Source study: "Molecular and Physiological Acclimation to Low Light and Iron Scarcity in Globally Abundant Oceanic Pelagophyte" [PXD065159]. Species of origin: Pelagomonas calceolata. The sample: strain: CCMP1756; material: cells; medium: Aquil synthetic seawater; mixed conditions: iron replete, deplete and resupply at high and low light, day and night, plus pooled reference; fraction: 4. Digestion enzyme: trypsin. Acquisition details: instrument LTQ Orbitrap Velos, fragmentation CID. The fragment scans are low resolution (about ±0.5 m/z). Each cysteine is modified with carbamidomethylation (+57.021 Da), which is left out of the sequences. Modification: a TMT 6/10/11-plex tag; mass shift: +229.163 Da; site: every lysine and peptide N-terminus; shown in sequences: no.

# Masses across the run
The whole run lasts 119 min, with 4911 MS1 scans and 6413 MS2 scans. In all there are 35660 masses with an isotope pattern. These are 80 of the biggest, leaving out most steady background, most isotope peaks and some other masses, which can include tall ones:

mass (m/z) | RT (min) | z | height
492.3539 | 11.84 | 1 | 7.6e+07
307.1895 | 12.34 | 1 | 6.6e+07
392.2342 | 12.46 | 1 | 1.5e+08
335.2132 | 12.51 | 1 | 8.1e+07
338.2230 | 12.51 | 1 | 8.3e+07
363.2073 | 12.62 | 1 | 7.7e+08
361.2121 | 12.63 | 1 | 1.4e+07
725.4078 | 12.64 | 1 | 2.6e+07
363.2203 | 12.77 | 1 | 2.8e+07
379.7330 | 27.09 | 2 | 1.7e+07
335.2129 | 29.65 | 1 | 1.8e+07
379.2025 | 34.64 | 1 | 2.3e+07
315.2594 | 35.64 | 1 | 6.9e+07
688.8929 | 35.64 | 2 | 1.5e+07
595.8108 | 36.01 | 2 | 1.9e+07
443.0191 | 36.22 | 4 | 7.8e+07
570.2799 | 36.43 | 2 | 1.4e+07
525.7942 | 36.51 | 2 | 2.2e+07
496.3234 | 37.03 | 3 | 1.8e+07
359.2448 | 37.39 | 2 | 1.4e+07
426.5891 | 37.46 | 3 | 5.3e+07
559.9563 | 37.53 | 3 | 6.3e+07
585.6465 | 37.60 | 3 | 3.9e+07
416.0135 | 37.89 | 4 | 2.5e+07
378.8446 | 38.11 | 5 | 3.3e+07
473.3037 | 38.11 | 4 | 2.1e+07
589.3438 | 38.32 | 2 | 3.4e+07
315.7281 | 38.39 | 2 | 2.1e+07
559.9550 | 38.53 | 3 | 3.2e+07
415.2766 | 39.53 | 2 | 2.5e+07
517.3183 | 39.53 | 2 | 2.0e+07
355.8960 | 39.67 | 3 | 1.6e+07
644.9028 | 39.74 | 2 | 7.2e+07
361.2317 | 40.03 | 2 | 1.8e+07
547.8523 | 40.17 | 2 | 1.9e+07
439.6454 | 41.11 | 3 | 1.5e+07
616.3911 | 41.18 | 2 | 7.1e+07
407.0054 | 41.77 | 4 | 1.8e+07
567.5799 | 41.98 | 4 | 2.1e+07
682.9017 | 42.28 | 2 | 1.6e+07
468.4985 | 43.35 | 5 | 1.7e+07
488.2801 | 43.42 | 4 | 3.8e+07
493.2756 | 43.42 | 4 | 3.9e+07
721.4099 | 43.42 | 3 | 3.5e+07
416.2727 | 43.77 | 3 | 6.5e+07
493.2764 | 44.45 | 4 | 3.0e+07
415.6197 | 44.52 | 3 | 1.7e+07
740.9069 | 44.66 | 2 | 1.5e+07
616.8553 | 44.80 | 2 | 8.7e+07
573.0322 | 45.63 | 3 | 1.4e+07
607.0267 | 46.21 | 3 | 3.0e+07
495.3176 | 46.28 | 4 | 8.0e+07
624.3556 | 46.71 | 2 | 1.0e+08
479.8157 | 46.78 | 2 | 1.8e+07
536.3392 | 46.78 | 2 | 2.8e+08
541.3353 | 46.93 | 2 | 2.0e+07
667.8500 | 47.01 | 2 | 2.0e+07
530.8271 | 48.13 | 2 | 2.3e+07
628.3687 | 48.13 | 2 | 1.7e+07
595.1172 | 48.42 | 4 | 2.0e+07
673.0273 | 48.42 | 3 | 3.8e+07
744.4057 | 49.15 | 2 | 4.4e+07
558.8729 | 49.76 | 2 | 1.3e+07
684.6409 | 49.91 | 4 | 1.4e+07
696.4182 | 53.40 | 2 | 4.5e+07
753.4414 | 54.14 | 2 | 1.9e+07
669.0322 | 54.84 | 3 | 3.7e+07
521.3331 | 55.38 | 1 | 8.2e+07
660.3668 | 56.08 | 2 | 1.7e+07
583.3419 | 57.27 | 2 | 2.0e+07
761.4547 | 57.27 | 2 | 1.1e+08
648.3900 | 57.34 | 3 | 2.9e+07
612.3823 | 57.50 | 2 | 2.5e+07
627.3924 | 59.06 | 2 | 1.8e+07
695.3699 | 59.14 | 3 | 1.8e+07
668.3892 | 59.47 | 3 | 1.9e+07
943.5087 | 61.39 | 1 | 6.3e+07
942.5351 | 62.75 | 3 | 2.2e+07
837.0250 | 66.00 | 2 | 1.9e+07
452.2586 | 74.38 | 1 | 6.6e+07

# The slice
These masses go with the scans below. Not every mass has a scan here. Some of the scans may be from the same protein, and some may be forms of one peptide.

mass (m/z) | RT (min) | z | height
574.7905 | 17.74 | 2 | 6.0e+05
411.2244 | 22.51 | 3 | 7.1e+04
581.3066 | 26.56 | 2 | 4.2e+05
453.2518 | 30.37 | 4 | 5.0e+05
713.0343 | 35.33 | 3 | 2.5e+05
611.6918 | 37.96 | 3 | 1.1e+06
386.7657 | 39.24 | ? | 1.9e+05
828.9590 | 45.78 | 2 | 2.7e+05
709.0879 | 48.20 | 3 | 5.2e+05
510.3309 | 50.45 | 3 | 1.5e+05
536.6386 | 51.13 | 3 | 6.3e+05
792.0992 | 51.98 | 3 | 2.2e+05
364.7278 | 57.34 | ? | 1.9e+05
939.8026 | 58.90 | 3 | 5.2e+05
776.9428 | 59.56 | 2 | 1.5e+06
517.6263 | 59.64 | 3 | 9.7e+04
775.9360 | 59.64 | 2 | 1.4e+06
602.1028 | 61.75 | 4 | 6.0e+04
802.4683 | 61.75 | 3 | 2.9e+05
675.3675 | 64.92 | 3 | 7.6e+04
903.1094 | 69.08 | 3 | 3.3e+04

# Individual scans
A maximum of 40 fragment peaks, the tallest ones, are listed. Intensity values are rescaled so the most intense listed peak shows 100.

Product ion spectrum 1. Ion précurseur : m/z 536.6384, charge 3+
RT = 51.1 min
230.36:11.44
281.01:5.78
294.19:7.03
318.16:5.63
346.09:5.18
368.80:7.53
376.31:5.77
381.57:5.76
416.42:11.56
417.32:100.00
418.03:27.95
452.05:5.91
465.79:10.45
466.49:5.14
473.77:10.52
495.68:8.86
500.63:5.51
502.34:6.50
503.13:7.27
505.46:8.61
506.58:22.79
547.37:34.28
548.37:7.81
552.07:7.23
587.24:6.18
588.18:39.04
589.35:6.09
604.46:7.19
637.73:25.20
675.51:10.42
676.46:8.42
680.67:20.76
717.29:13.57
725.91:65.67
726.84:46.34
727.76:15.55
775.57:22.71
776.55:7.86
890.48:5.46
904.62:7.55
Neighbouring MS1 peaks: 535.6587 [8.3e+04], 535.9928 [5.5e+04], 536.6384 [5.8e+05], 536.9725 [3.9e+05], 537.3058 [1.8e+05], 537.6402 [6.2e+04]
Leading candidate: KMDLDLVCR
Match confidence: near certain
Marked peaks:
- 417.32: b3^2
- 588.18: b6^2
- 547.37: y4
- 637.73: b7^2
- 775.57: y6
- 717.29: b8^2
- 473.77: b4^2
- 776.55: y6+i
- 548.37: y4+i
- 294.19: b1^2
- 502.34: y8-18^2
- 587.24: b1
- 318.16: y2-17
- 890.48: y7

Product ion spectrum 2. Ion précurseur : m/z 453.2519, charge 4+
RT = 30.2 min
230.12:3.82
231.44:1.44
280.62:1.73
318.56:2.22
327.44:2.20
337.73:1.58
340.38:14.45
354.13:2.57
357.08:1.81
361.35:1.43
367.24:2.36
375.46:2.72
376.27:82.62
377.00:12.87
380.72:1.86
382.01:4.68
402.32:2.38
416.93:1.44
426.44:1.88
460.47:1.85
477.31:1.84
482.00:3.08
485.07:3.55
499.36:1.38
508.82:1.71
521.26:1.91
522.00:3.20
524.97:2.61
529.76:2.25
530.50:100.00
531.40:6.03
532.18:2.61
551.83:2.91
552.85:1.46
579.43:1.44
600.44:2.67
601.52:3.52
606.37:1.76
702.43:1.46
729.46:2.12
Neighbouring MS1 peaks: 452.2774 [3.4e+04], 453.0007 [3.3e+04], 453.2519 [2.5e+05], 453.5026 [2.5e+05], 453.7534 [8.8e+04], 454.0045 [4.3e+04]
Leading candidate: RYSDPAERETK
Match confidence: near certain
Marked peaks:
- 530.50: y7^2
- 376.27: y1
- 482.00: y6^2
- 524.97: b7^2

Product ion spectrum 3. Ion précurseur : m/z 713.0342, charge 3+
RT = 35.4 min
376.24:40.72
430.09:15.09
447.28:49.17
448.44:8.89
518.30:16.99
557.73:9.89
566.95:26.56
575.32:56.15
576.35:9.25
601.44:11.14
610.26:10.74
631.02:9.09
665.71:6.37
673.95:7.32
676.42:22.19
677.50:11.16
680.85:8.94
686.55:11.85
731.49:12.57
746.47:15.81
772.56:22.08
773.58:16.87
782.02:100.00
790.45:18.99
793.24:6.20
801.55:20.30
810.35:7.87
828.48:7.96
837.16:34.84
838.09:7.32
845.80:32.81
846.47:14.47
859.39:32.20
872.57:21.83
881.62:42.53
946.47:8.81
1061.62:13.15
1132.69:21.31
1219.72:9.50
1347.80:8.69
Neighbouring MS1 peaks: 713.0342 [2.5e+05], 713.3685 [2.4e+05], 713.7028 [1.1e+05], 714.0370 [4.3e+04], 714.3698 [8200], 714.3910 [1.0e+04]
Leading candidate: GGGSGSNISDASQNTGAAK
Match confidence: near certain
Marked peaks:
- 782.02: b15^2
- 575.32: y4
- 447.28: y2
- 881.62: b18^2
- 376.24: y1
- 837.16: b17-18^2
- 845.80: b17^2
- 859.39: b8
- 566.95: b11^2
- 676.42: y5
- 872.57: b18-18^2
- 801.55: b16-18^2
- 790.45: y6
- 518.30: y3
- 746.47: b7
- 1061.62: b10
- 731.49: b14^2
- 677.50: y5+i
- 601.44: b12-18^2
- 610.26: b12^2
- 557.73: b11-18^2
- 576.35: y4+i
- 631.02: y11-18^2
- 448.44: y2+i
- 946.47: b9
- 810.35: b16^2

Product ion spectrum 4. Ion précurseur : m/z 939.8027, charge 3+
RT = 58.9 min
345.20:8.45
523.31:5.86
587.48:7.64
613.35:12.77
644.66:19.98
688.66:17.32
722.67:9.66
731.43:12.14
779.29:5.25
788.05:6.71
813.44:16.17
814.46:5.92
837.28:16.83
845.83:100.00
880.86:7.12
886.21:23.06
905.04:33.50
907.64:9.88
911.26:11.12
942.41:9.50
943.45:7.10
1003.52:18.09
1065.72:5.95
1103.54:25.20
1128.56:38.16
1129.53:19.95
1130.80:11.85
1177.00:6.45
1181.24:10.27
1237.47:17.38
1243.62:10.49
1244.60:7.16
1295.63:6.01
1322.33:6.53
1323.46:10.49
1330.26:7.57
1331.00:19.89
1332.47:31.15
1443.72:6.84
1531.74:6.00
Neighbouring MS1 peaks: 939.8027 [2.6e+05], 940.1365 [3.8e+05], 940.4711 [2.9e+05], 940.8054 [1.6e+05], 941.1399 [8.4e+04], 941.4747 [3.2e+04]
Leading candidate: DLTEKQNSSLDADEAEFFRGS
Match confidence: near certain
Marked peaks:
- 845.83: b11^2
- 1128.56: y10
- 905.04: b20^3
- 1103.54: b16^2
- 644.66: b7^2
- 1129.53: y10+i
- 1237.47: y20^2
- 813.44: y7
- 613.35: y5
- 731.43: b9^2
- 1243.62: y11
- 722.67: y13^2 or b9-18^2
- 942.41: y8
- 345.20: b1
- 587.48: b6^2
- 1244.60: y11+i
- 943.45: y8+i
- 1443.72: y13
- 788.05: b10^2
- 1177.00: b17^2
- 1065.72: y17^2
- 814.46: y7+i
- 523.31: b5^2

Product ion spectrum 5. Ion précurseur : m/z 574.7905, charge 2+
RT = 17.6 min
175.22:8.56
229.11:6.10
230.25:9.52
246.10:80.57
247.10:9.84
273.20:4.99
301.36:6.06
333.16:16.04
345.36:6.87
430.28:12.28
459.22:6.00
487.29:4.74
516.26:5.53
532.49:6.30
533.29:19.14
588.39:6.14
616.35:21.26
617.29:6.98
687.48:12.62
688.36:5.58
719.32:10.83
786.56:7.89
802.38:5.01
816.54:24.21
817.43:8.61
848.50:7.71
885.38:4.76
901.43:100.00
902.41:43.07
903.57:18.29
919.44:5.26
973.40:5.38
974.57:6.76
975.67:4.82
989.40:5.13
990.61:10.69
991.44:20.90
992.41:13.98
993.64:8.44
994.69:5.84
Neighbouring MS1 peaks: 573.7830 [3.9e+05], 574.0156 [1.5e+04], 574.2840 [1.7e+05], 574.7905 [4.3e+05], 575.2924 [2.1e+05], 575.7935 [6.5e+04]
Leading candidate: AEGEAESAR
Match confidence: near certain
Marked peaks:
- 246.10: y2
- 816.54: b6
- 616.35: b4
- 533.29: y5
- 333.16: y3
- 687.48: b5
- 430.28: b2
- 719.32: y7
- 817.43: b6+i
- 175.22: y1
- 848.50: y8
- 617.29: b4+i
- 974.57: b8
- 588.39: a4
- 229.11: y2-17
- 301.36: b1
- 459.22: a3
- 688.36: b5+i
- 516.26: y5-17
- 273.20: a1
- 975.67: b8+i
- 885.38: b7-18
- 487.29: b3

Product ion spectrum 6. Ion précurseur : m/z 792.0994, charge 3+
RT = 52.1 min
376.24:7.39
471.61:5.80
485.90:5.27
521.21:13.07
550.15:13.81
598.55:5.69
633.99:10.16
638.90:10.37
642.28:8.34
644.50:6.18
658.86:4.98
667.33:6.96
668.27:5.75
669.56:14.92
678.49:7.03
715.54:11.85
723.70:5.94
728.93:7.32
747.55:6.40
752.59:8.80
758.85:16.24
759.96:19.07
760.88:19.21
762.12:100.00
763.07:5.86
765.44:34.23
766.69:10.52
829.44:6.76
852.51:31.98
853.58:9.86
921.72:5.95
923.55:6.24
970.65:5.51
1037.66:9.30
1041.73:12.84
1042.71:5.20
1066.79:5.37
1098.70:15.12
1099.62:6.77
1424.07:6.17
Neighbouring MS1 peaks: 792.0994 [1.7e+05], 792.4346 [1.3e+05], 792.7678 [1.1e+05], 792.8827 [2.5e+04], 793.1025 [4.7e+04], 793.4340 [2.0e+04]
Leading candidate: IVM[Oxidation]AAPAAAGPAANASPYEK
Match confidence: very likely
Marked peaks:
- 762.12: b15^2
- 765.44: y4
- 852.51: y5
- 1098.70: b10
- 669.56: b13^2
- 550.15: b10^2
- 1041.73: b9
- 638.90: y10^2
- 633.99: b12^2
- 853.58: y5+i
- 1037.66: y7
- 642.28: b4-18
- 376.24: y1
- 667.33: y11^2
- 1099.62: b10+i
- 747.55: y4-18
- 923.55: y6
- 598.55: b11^2
- 970.65: b8
- 1042.71: b9+i

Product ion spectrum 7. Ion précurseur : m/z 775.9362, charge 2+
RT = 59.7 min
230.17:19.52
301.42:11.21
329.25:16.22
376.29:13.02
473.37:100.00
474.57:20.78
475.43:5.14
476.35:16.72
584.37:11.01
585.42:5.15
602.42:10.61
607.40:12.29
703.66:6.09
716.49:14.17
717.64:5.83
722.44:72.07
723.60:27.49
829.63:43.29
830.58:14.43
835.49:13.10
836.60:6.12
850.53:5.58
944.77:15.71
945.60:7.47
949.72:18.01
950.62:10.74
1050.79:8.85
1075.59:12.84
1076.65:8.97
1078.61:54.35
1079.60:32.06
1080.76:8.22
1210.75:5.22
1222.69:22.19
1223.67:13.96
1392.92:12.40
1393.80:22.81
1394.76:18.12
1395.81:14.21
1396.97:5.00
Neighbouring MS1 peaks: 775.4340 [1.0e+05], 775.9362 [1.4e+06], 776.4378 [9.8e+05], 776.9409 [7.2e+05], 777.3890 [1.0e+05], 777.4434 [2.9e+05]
Leading candidate: VFMDLNEPK
Match confidence: near certain
Marked peaks:
- 473.37: y2
- 722.44: b4
- 1078.61: b7
- 829.63: y5
- 1079.60: b7+i
- 723.60: b4+i
- 1222.69: y8
- 474.57: y2+i
- 476.35: b2
- 329.25: b1
- 944.77: y6
- 830.58: y5+i
- 716.49: y4
- 1223.67: y8+i
- 835.49: b5
- 376.29: y1
- 1075.59: y7
- 607.40: b3
- 301.42: a1
- 584.37: y3-18
- 602.42: y3
- 1076.65: y7+i
- 945.60: y6+i
- 836.60: b5+i
- 717.64: y4+i

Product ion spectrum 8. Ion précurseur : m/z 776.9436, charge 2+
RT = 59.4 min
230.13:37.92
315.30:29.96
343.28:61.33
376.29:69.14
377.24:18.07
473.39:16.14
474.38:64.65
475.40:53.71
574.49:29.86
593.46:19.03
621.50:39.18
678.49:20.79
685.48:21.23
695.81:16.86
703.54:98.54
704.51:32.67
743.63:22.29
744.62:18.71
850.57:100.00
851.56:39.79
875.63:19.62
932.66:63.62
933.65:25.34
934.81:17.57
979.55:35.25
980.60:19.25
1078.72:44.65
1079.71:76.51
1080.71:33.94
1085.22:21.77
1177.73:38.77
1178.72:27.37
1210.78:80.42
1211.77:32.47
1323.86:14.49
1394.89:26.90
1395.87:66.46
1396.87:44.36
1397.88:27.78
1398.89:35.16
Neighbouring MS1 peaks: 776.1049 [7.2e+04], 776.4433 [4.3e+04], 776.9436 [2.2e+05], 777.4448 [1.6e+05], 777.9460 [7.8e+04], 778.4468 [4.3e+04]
Leading candidate: IMFGGDEVVK
Match confidence: near certain
Marked peaks:
- 850.57: b6
- 703.54: y4
- 1210.78: y9
- 1079.71: y8
- 376.29: y1
- 474.38: b2
- 932.66: y7
- 343.28: b1
- 1078.72: b8
- 851.56: b6+i
- 621.50: b3
- 1177.73: b9
- 979.55: b7
- 1080.71: y8+i
- 704.51: y4+i
- 1211.77: y9+i
- 315.30: a1
- 574.49: y3
- 1178.72: b9+i
- 933.65: y7+i
- 685.48: y4-18
- 678.49: b4
- 875.63: y6
- 980.60: b7+i
- 593.46: a3
- 377.24: y1+i

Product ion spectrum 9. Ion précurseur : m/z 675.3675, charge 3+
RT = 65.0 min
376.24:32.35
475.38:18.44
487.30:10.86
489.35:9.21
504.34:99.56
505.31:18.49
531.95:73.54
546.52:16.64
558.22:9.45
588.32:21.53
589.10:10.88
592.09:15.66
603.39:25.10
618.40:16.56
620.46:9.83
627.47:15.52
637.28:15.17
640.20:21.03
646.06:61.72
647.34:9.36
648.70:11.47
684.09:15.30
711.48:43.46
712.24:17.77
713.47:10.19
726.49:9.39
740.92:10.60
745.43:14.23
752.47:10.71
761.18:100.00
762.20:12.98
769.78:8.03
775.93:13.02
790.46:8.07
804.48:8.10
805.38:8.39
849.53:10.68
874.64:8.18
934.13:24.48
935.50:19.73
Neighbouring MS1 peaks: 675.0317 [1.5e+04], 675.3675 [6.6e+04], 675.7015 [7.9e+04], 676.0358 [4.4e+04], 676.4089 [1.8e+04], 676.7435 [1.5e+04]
Leading candidate: FQESNNLLDMVQK
Match confidence: very likely
Marked peaks:
- 761.18: b11^2
- 504.34: y2
- 531.95: b7^2
- 646.06: b9^2
- 711.48: b10^2
- 376.24: y1
- 603.39: y3
- 588.32: b8^2
- 475.38: b6^2
- 487.30: b2-18 or y2-17
- 849.53: y5

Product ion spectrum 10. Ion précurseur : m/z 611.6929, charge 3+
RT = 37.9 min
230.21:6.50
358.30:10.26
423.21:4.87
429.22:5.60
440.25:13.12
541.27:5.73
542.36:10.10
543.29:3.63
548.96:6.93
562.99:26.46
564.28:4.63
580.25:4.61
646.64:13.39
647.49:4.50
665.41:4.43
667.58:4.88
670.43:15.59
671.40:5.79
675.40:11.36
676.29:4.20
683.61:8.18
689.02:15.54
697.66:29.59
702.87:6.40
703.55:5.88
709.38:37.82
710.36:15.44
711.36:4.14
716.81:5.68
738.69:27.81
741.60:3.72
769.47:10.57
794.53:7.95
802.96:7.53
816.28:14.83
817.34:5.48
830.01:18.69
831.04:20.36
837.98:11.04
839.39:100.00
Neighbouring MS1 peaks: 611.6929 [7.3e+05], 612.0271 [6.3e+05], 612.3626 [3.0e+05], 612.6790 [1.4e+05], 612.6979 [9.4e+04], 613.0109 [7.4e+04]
Leading candidate: QALAGVAQRPATPPAR
Match confidence: near certain
Marked peaks:
- 709.38: y7
- 697.66: b12^2
- 738.69: y15^2
- 562.99: b9^2
- 830.01: b15^2
- 670.43: b5
- 710.36: y7+i
- 646.64: y13^2 or b11^2
- 440.25: y4
- 769.47: b6
- 358.30: b1
- 542.36: b3
- 794.53: b14^2
- 702.87: y14^2
- 671.40: b5+i
- 541.27: y5
- 429.22: b2
- 423.21: y4-17
- 543.29: b3+i

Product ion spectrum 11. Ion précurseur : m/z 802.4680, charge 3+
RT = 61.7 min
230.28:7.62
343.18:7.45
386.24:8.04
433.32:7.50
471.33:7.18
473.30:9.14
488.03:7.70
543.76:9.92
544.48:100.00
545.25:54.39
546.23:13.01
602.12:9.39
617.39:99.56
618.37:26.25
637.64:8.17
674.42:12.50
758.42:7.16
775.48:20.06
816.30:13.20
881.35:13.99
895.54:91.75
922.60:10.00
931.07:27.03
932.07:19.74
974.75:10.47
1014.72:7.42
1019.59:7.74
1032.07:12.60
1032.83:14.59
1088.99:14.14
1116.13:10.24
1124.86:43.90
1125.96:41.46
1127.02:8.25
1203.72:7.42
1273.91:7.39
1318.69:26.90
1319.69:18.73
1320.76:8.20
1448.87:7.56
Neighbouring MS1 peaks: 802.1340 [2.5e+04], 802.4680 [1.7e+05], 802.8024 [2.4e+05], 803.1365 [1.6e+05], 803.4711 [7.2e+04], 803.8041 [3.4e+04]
Leading candidate: ISDETPFLADLKPSGK
Match confidence: near certain
Marked peaks:
- 544.48: y11^3 or y6^2
- 617.39: y4
- 931.07: y13^2
- 1318.69: b10
- 618.37: y4+i
- 775.48: b5
- 1319.69: b10+i
- 816.30: y11^2
- 1032.07: y15^2
- 674.42: b4
- 974.75: y5
- 602.12: y7^2 or b9^2
- 637.64: y8^2
- 1019.59: b7
- 488.03: y5^2
- 433.32: y2
- 343.18: b1
- 1203.72: b9
- 1273.91: y8

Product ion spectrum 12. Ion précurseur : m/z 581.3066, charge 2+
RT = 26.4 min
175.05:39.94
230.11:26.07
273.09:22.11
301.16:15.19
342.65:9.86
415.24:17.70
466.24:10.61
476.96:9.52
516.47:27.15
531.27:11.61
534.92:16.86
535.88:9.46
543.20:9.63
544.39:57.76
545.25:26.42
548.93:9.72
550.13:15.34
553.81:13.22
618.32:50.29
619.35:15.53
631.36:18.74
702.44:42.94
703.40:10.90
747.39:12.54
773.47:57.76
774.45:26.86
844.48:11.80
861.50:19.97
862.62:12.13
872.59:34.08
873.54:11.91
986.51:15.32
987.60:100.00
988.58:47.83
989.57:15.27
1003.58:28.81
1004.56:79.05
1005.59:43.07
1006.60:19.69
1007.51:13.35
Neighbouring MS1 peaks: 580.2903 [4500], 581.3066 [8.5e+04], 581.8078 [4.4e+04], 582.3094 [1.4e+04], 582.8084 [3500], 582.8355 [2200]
Leading candidate: ANESAAVDR
Match confidence: near certain
Marked peaks:
- 987.60: b8
- 544.39: b3
- 773.47: b6
- 618.32: y6
- 988.58: b8+i
- 702.44: b5
- 175.05: y1
- 872.59: b7
- 516.47: a3
- 774.45: b6+i
- 545.25: b3+i
- 861.50: y8
- 631.36: b4
- 415.24: b2
- 619.35: y6+i
- 301.16: b1
- 747.39: y7
- 862.62: y8+i
- 873.54: b7+i
- 844.48: y8-17
- 531.27: y5
- 703.40: b5+i

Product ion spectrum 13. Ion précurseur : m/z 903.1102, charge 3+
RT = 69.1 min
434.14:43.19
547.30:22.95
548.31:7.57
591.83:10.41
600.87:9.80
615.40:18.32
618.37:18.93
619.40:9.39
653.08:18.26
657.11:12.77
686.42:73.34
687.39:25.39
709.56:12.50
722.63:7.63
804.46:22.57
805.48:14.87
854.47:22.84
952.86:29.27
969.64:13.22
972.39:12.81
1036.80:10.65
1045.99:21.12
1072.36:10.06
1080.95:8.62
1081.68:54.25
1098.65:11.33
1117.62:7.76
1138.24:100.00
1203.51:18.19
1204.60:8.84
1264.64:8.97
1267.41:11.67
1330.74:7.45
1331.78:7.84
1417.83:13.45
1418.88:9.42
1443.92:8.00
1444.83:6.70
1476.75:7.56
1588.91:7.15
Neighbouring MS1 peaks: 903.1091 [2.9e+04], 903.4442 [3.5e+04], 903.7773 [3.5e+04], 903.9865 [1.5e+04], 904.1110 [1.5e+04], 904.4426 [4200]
Leading candidate: SLGGAAPSVETMLDDETGEALMQR
Match confidence: very likely
Marked peaks:
- 686.42: b6
- 434.14: y3
- 952.86: b17^2
- 687.39: b6+i
- 547.30: y4
- 804.46: y7
- 1045.99: b19^2
- 618.37: y5
- 615.40: b5
- 1203.51: b22^2
- 969.64: b9
- 657.11: b12-18^2
- 1267.41: b23^2
- 1098.65: b10
- 1036.80: b19-18^2
- 619.40: y5+i
- 1264.64: y11
- 1080.95: b20^2
- 1443.92: b13
- 722.63: b13^2
- 548.31: y4+i
- 1330.74: b12
- 1444.83: b13+i

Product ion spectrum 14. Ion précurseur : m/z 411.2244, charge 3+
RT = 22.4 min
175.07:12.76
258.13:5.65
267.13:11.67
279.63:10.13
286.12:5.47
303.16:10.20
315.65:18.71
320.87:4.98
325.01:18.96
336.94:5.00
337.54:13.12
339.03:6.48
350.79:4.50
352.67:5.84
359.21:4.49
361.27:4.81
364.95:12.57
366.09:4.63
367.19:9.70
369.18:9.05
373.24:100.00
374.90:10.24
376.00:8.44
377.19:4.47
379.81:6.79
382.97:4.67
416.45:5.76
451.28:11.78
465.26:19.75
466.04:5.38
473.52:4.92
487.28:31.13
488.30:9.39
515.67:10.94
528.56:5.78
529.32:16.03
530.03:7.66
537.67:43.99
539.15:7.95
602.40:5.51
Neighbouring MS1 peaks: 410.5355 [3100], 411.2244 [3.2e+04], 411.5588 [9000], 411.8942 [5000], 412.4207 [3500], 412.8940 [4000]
Leading candidate: ERDDALQR
Match confidence: near certain
Marked peaks:
- 373.24: b4^2
- 487.28: y4 or a2
- 465.26: b6^2
- 315.65: b3^2
- 529.32: b7^2
- 175.07: y1
- 303.16: y2
- 416.45: y3

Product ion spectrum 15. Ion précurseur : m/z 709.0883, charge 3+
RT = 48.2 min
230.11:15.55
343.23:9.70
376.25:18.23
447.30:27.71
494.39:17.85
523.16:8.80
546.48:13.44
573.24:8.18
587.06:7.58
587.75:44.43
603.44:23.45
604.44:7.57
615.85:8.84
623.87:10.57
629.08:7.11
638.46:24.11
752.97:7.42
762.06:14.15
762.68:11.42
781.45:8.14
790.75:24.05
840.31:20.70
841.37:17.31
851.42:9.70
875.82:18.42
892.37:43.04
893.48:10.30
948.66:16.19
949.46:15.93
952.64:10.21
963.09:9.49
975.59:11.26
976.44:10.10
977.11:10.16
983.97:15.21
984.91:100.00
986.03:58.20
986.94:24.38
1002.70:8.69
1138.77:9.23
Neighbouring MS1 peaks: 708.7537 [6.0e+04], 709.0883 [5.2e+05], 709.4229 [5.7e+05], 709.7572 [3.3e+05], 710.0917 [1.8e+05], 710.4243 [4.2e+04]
Leading candidate: ITGKEGETFTGVAK
Match confidence: near certain
Marked peaks:
- 587.75: b7^2
- 892.37: y13^2
- 447.30: y2
- 790.75: b11^2
- 603.44: y4
- 840.31: b12^2
- 875.82: b13^2
- 376.25: y1
- 494.39: b5^2
- 762.06: b10^2
- 546.48: y3
- 952.64: y7
- 343.23: b1
- 851.42: y6
- 1138.77: y9
- 523.16: b6^2
- 781.45: b11-18^2
- 604.44: y4+i
- 752.97: b10-18^2
- 629.08: b8-18^2

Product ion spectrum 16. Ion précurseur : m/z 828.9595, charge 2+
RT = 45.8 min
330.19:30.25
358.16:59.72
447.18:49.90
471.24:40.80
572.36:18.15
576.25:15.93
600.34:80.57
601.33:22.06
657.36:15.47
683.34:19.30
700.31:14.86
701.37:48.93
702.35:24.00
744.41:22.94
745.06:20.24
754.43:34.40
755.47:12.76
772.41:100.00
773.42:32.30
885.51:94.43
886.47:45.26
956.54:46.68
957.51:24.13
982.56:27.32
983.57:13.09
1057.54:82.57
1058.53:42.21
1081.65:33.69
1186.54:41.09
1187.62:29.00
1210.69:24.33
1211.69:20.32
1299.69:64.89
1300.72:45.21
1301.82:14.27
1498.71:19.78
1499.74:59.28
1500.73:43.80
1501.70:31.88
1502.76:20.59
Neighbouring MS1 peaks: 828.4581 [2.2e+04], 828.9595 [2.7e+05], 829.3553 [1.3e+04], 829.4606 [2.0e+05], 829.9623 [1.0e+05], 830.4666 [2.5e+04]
Leading candidate: QLETAPIVEQGSR
Match confidence: near certain
Marked peaks:
- 772.41: b5
- 885.51: y8
- 1057.54: y10
- 600.34: b3
- 1299.69: y12
- 358.16: b1
- 447.18: y4
- 701.37: b4
- 956.54: y9
- 886.47: y8+i
- 1300.72: y12+i
- 1058.53: y10+i
- 1186.54: y11
- 471.24: b2
- 754.43: b5-18
- 1081.65: b8
- 773.42: b5+i
- 330.19: a1
- 1187.62: y11+i
- 982.56: b7
- 1210.69: b9
- 957.51: y9+i
- 702.35: b4+i
- 744.41: a5
- 601.33: b3+i
- 1211.69: b9+i
- 683.34: b4-18
- 572.36: a3
- 576.25: y5
- 657.36: y6-18
- 983.57: b7+i

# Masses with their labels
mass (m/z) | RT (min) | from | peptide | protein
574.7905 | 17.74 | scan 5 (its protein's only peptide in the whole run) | AEGEAESAR | Prohibitin (A0A7S3ZNB9) (rests on one peptide)
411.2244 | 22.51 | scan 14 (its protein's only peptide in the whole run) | ERDDALQR | Tudor domain-containing protein (A0A8J2T1M5) (rests on one peptide)
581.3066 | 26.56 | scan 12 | ANESAAVDR | EF-hand domain-containing protein (A0A8J2SNT5)
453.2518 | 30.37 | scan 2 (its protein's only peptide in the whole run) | RYSDPAERETK | Plastid light harvesting protein (A0A6S8W9B6) (rests on one peptide)
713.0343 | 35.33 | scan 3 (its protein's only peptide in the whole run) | GGGSGSNISDASQNTGAAK | Uncharacterized protein (A0A6S8WJB2) (rests on one peptide)
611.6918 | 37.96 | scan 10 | QALAGVAQRPATPPAR | Serine/threonine-protein phosphatase (A0A7S3ZYS2)
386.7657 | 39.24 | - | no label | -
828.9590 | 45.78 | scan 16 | QLETAPIVEQGSR | Histidine kinase (A0A8J2SC47)
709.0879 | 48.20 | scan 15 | ITGKEGETFTGVAK | dihydroxy-acid dehydratase (A0A8J2SIS4)
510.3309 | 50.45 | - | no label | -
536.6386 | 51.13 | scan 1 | KMDLDLVCR | Serine/threonine-protein phosphatase (A0A7S3ZYS2)
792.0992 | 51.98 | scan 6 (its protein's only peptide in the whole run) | IVM[Oxidation]AAPAAAGPAANASPYEK | RRM domain-containing protein (A0A8J2X002) (rests on one peptide)
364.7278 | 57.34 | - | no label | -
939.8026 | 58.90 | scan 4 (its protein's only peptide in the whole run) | DLTEKQNSSLDADEAEFFRGS | SprT-like domain-containing protein (A0A8J2SIR6) (rests on one peptide)
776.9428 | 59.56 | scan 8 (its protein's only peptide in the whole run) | IMFGGDEVVK | Malate dehydrogenase (A0A6S8SZ53) (rests on one peptide)
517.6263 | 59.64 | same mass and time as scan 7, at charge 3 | VFMDLNEPK | EF-hand domain-containing protein (A0A8J2SNT5)
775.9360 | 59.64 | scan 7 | VFMDLNEPK | EF-hand domain-containing protein (A0A8J2SNT5)
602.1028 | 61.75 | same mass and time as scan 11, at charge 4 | ISDETPFLADLKPSGK | dihydroxy-acid dehydratase (A0A8J2SIS4)
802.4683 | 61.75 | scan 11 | ISDETPFLADLKPSGK | dihydroxy-acid dehydratase (A0A8J2SIS4)
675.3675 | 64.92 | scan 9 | FQESNNLLDMVQK | AAA+ ATPase domain-containing protein (A0A8J2SZZ7)
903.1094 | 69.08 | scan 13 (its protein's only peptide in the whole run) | SLGGAAPSVETMLDDETGEALMQR | Adenylate kinase active site lid domain-containing protein (A0A8J2WGW0) (rests on one peptide)

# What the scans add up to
- Scans 1 and 10: 2 peptides of Serine/threonine-protein phosphatase (PCAL00307_LOCUS13871, A0A7S3ZYS2). These scans cover residues 241-249 and 308-323 of its 326 residues.
- Scans 7 and 12: 2 peptides of EF-hand domain-containing protein (PECAL_3P08350, A0A8J2SNT5). These scans cover residues 340-348 and 386-394 of its 592 residues.
- Scans 11 and 15: 2 peptides of dihydroxy-acid dehydratase (PECAL_4P00680, A0A8J2SIS4). These scans cover residues 353-368 and 490-503 of its 727 residues.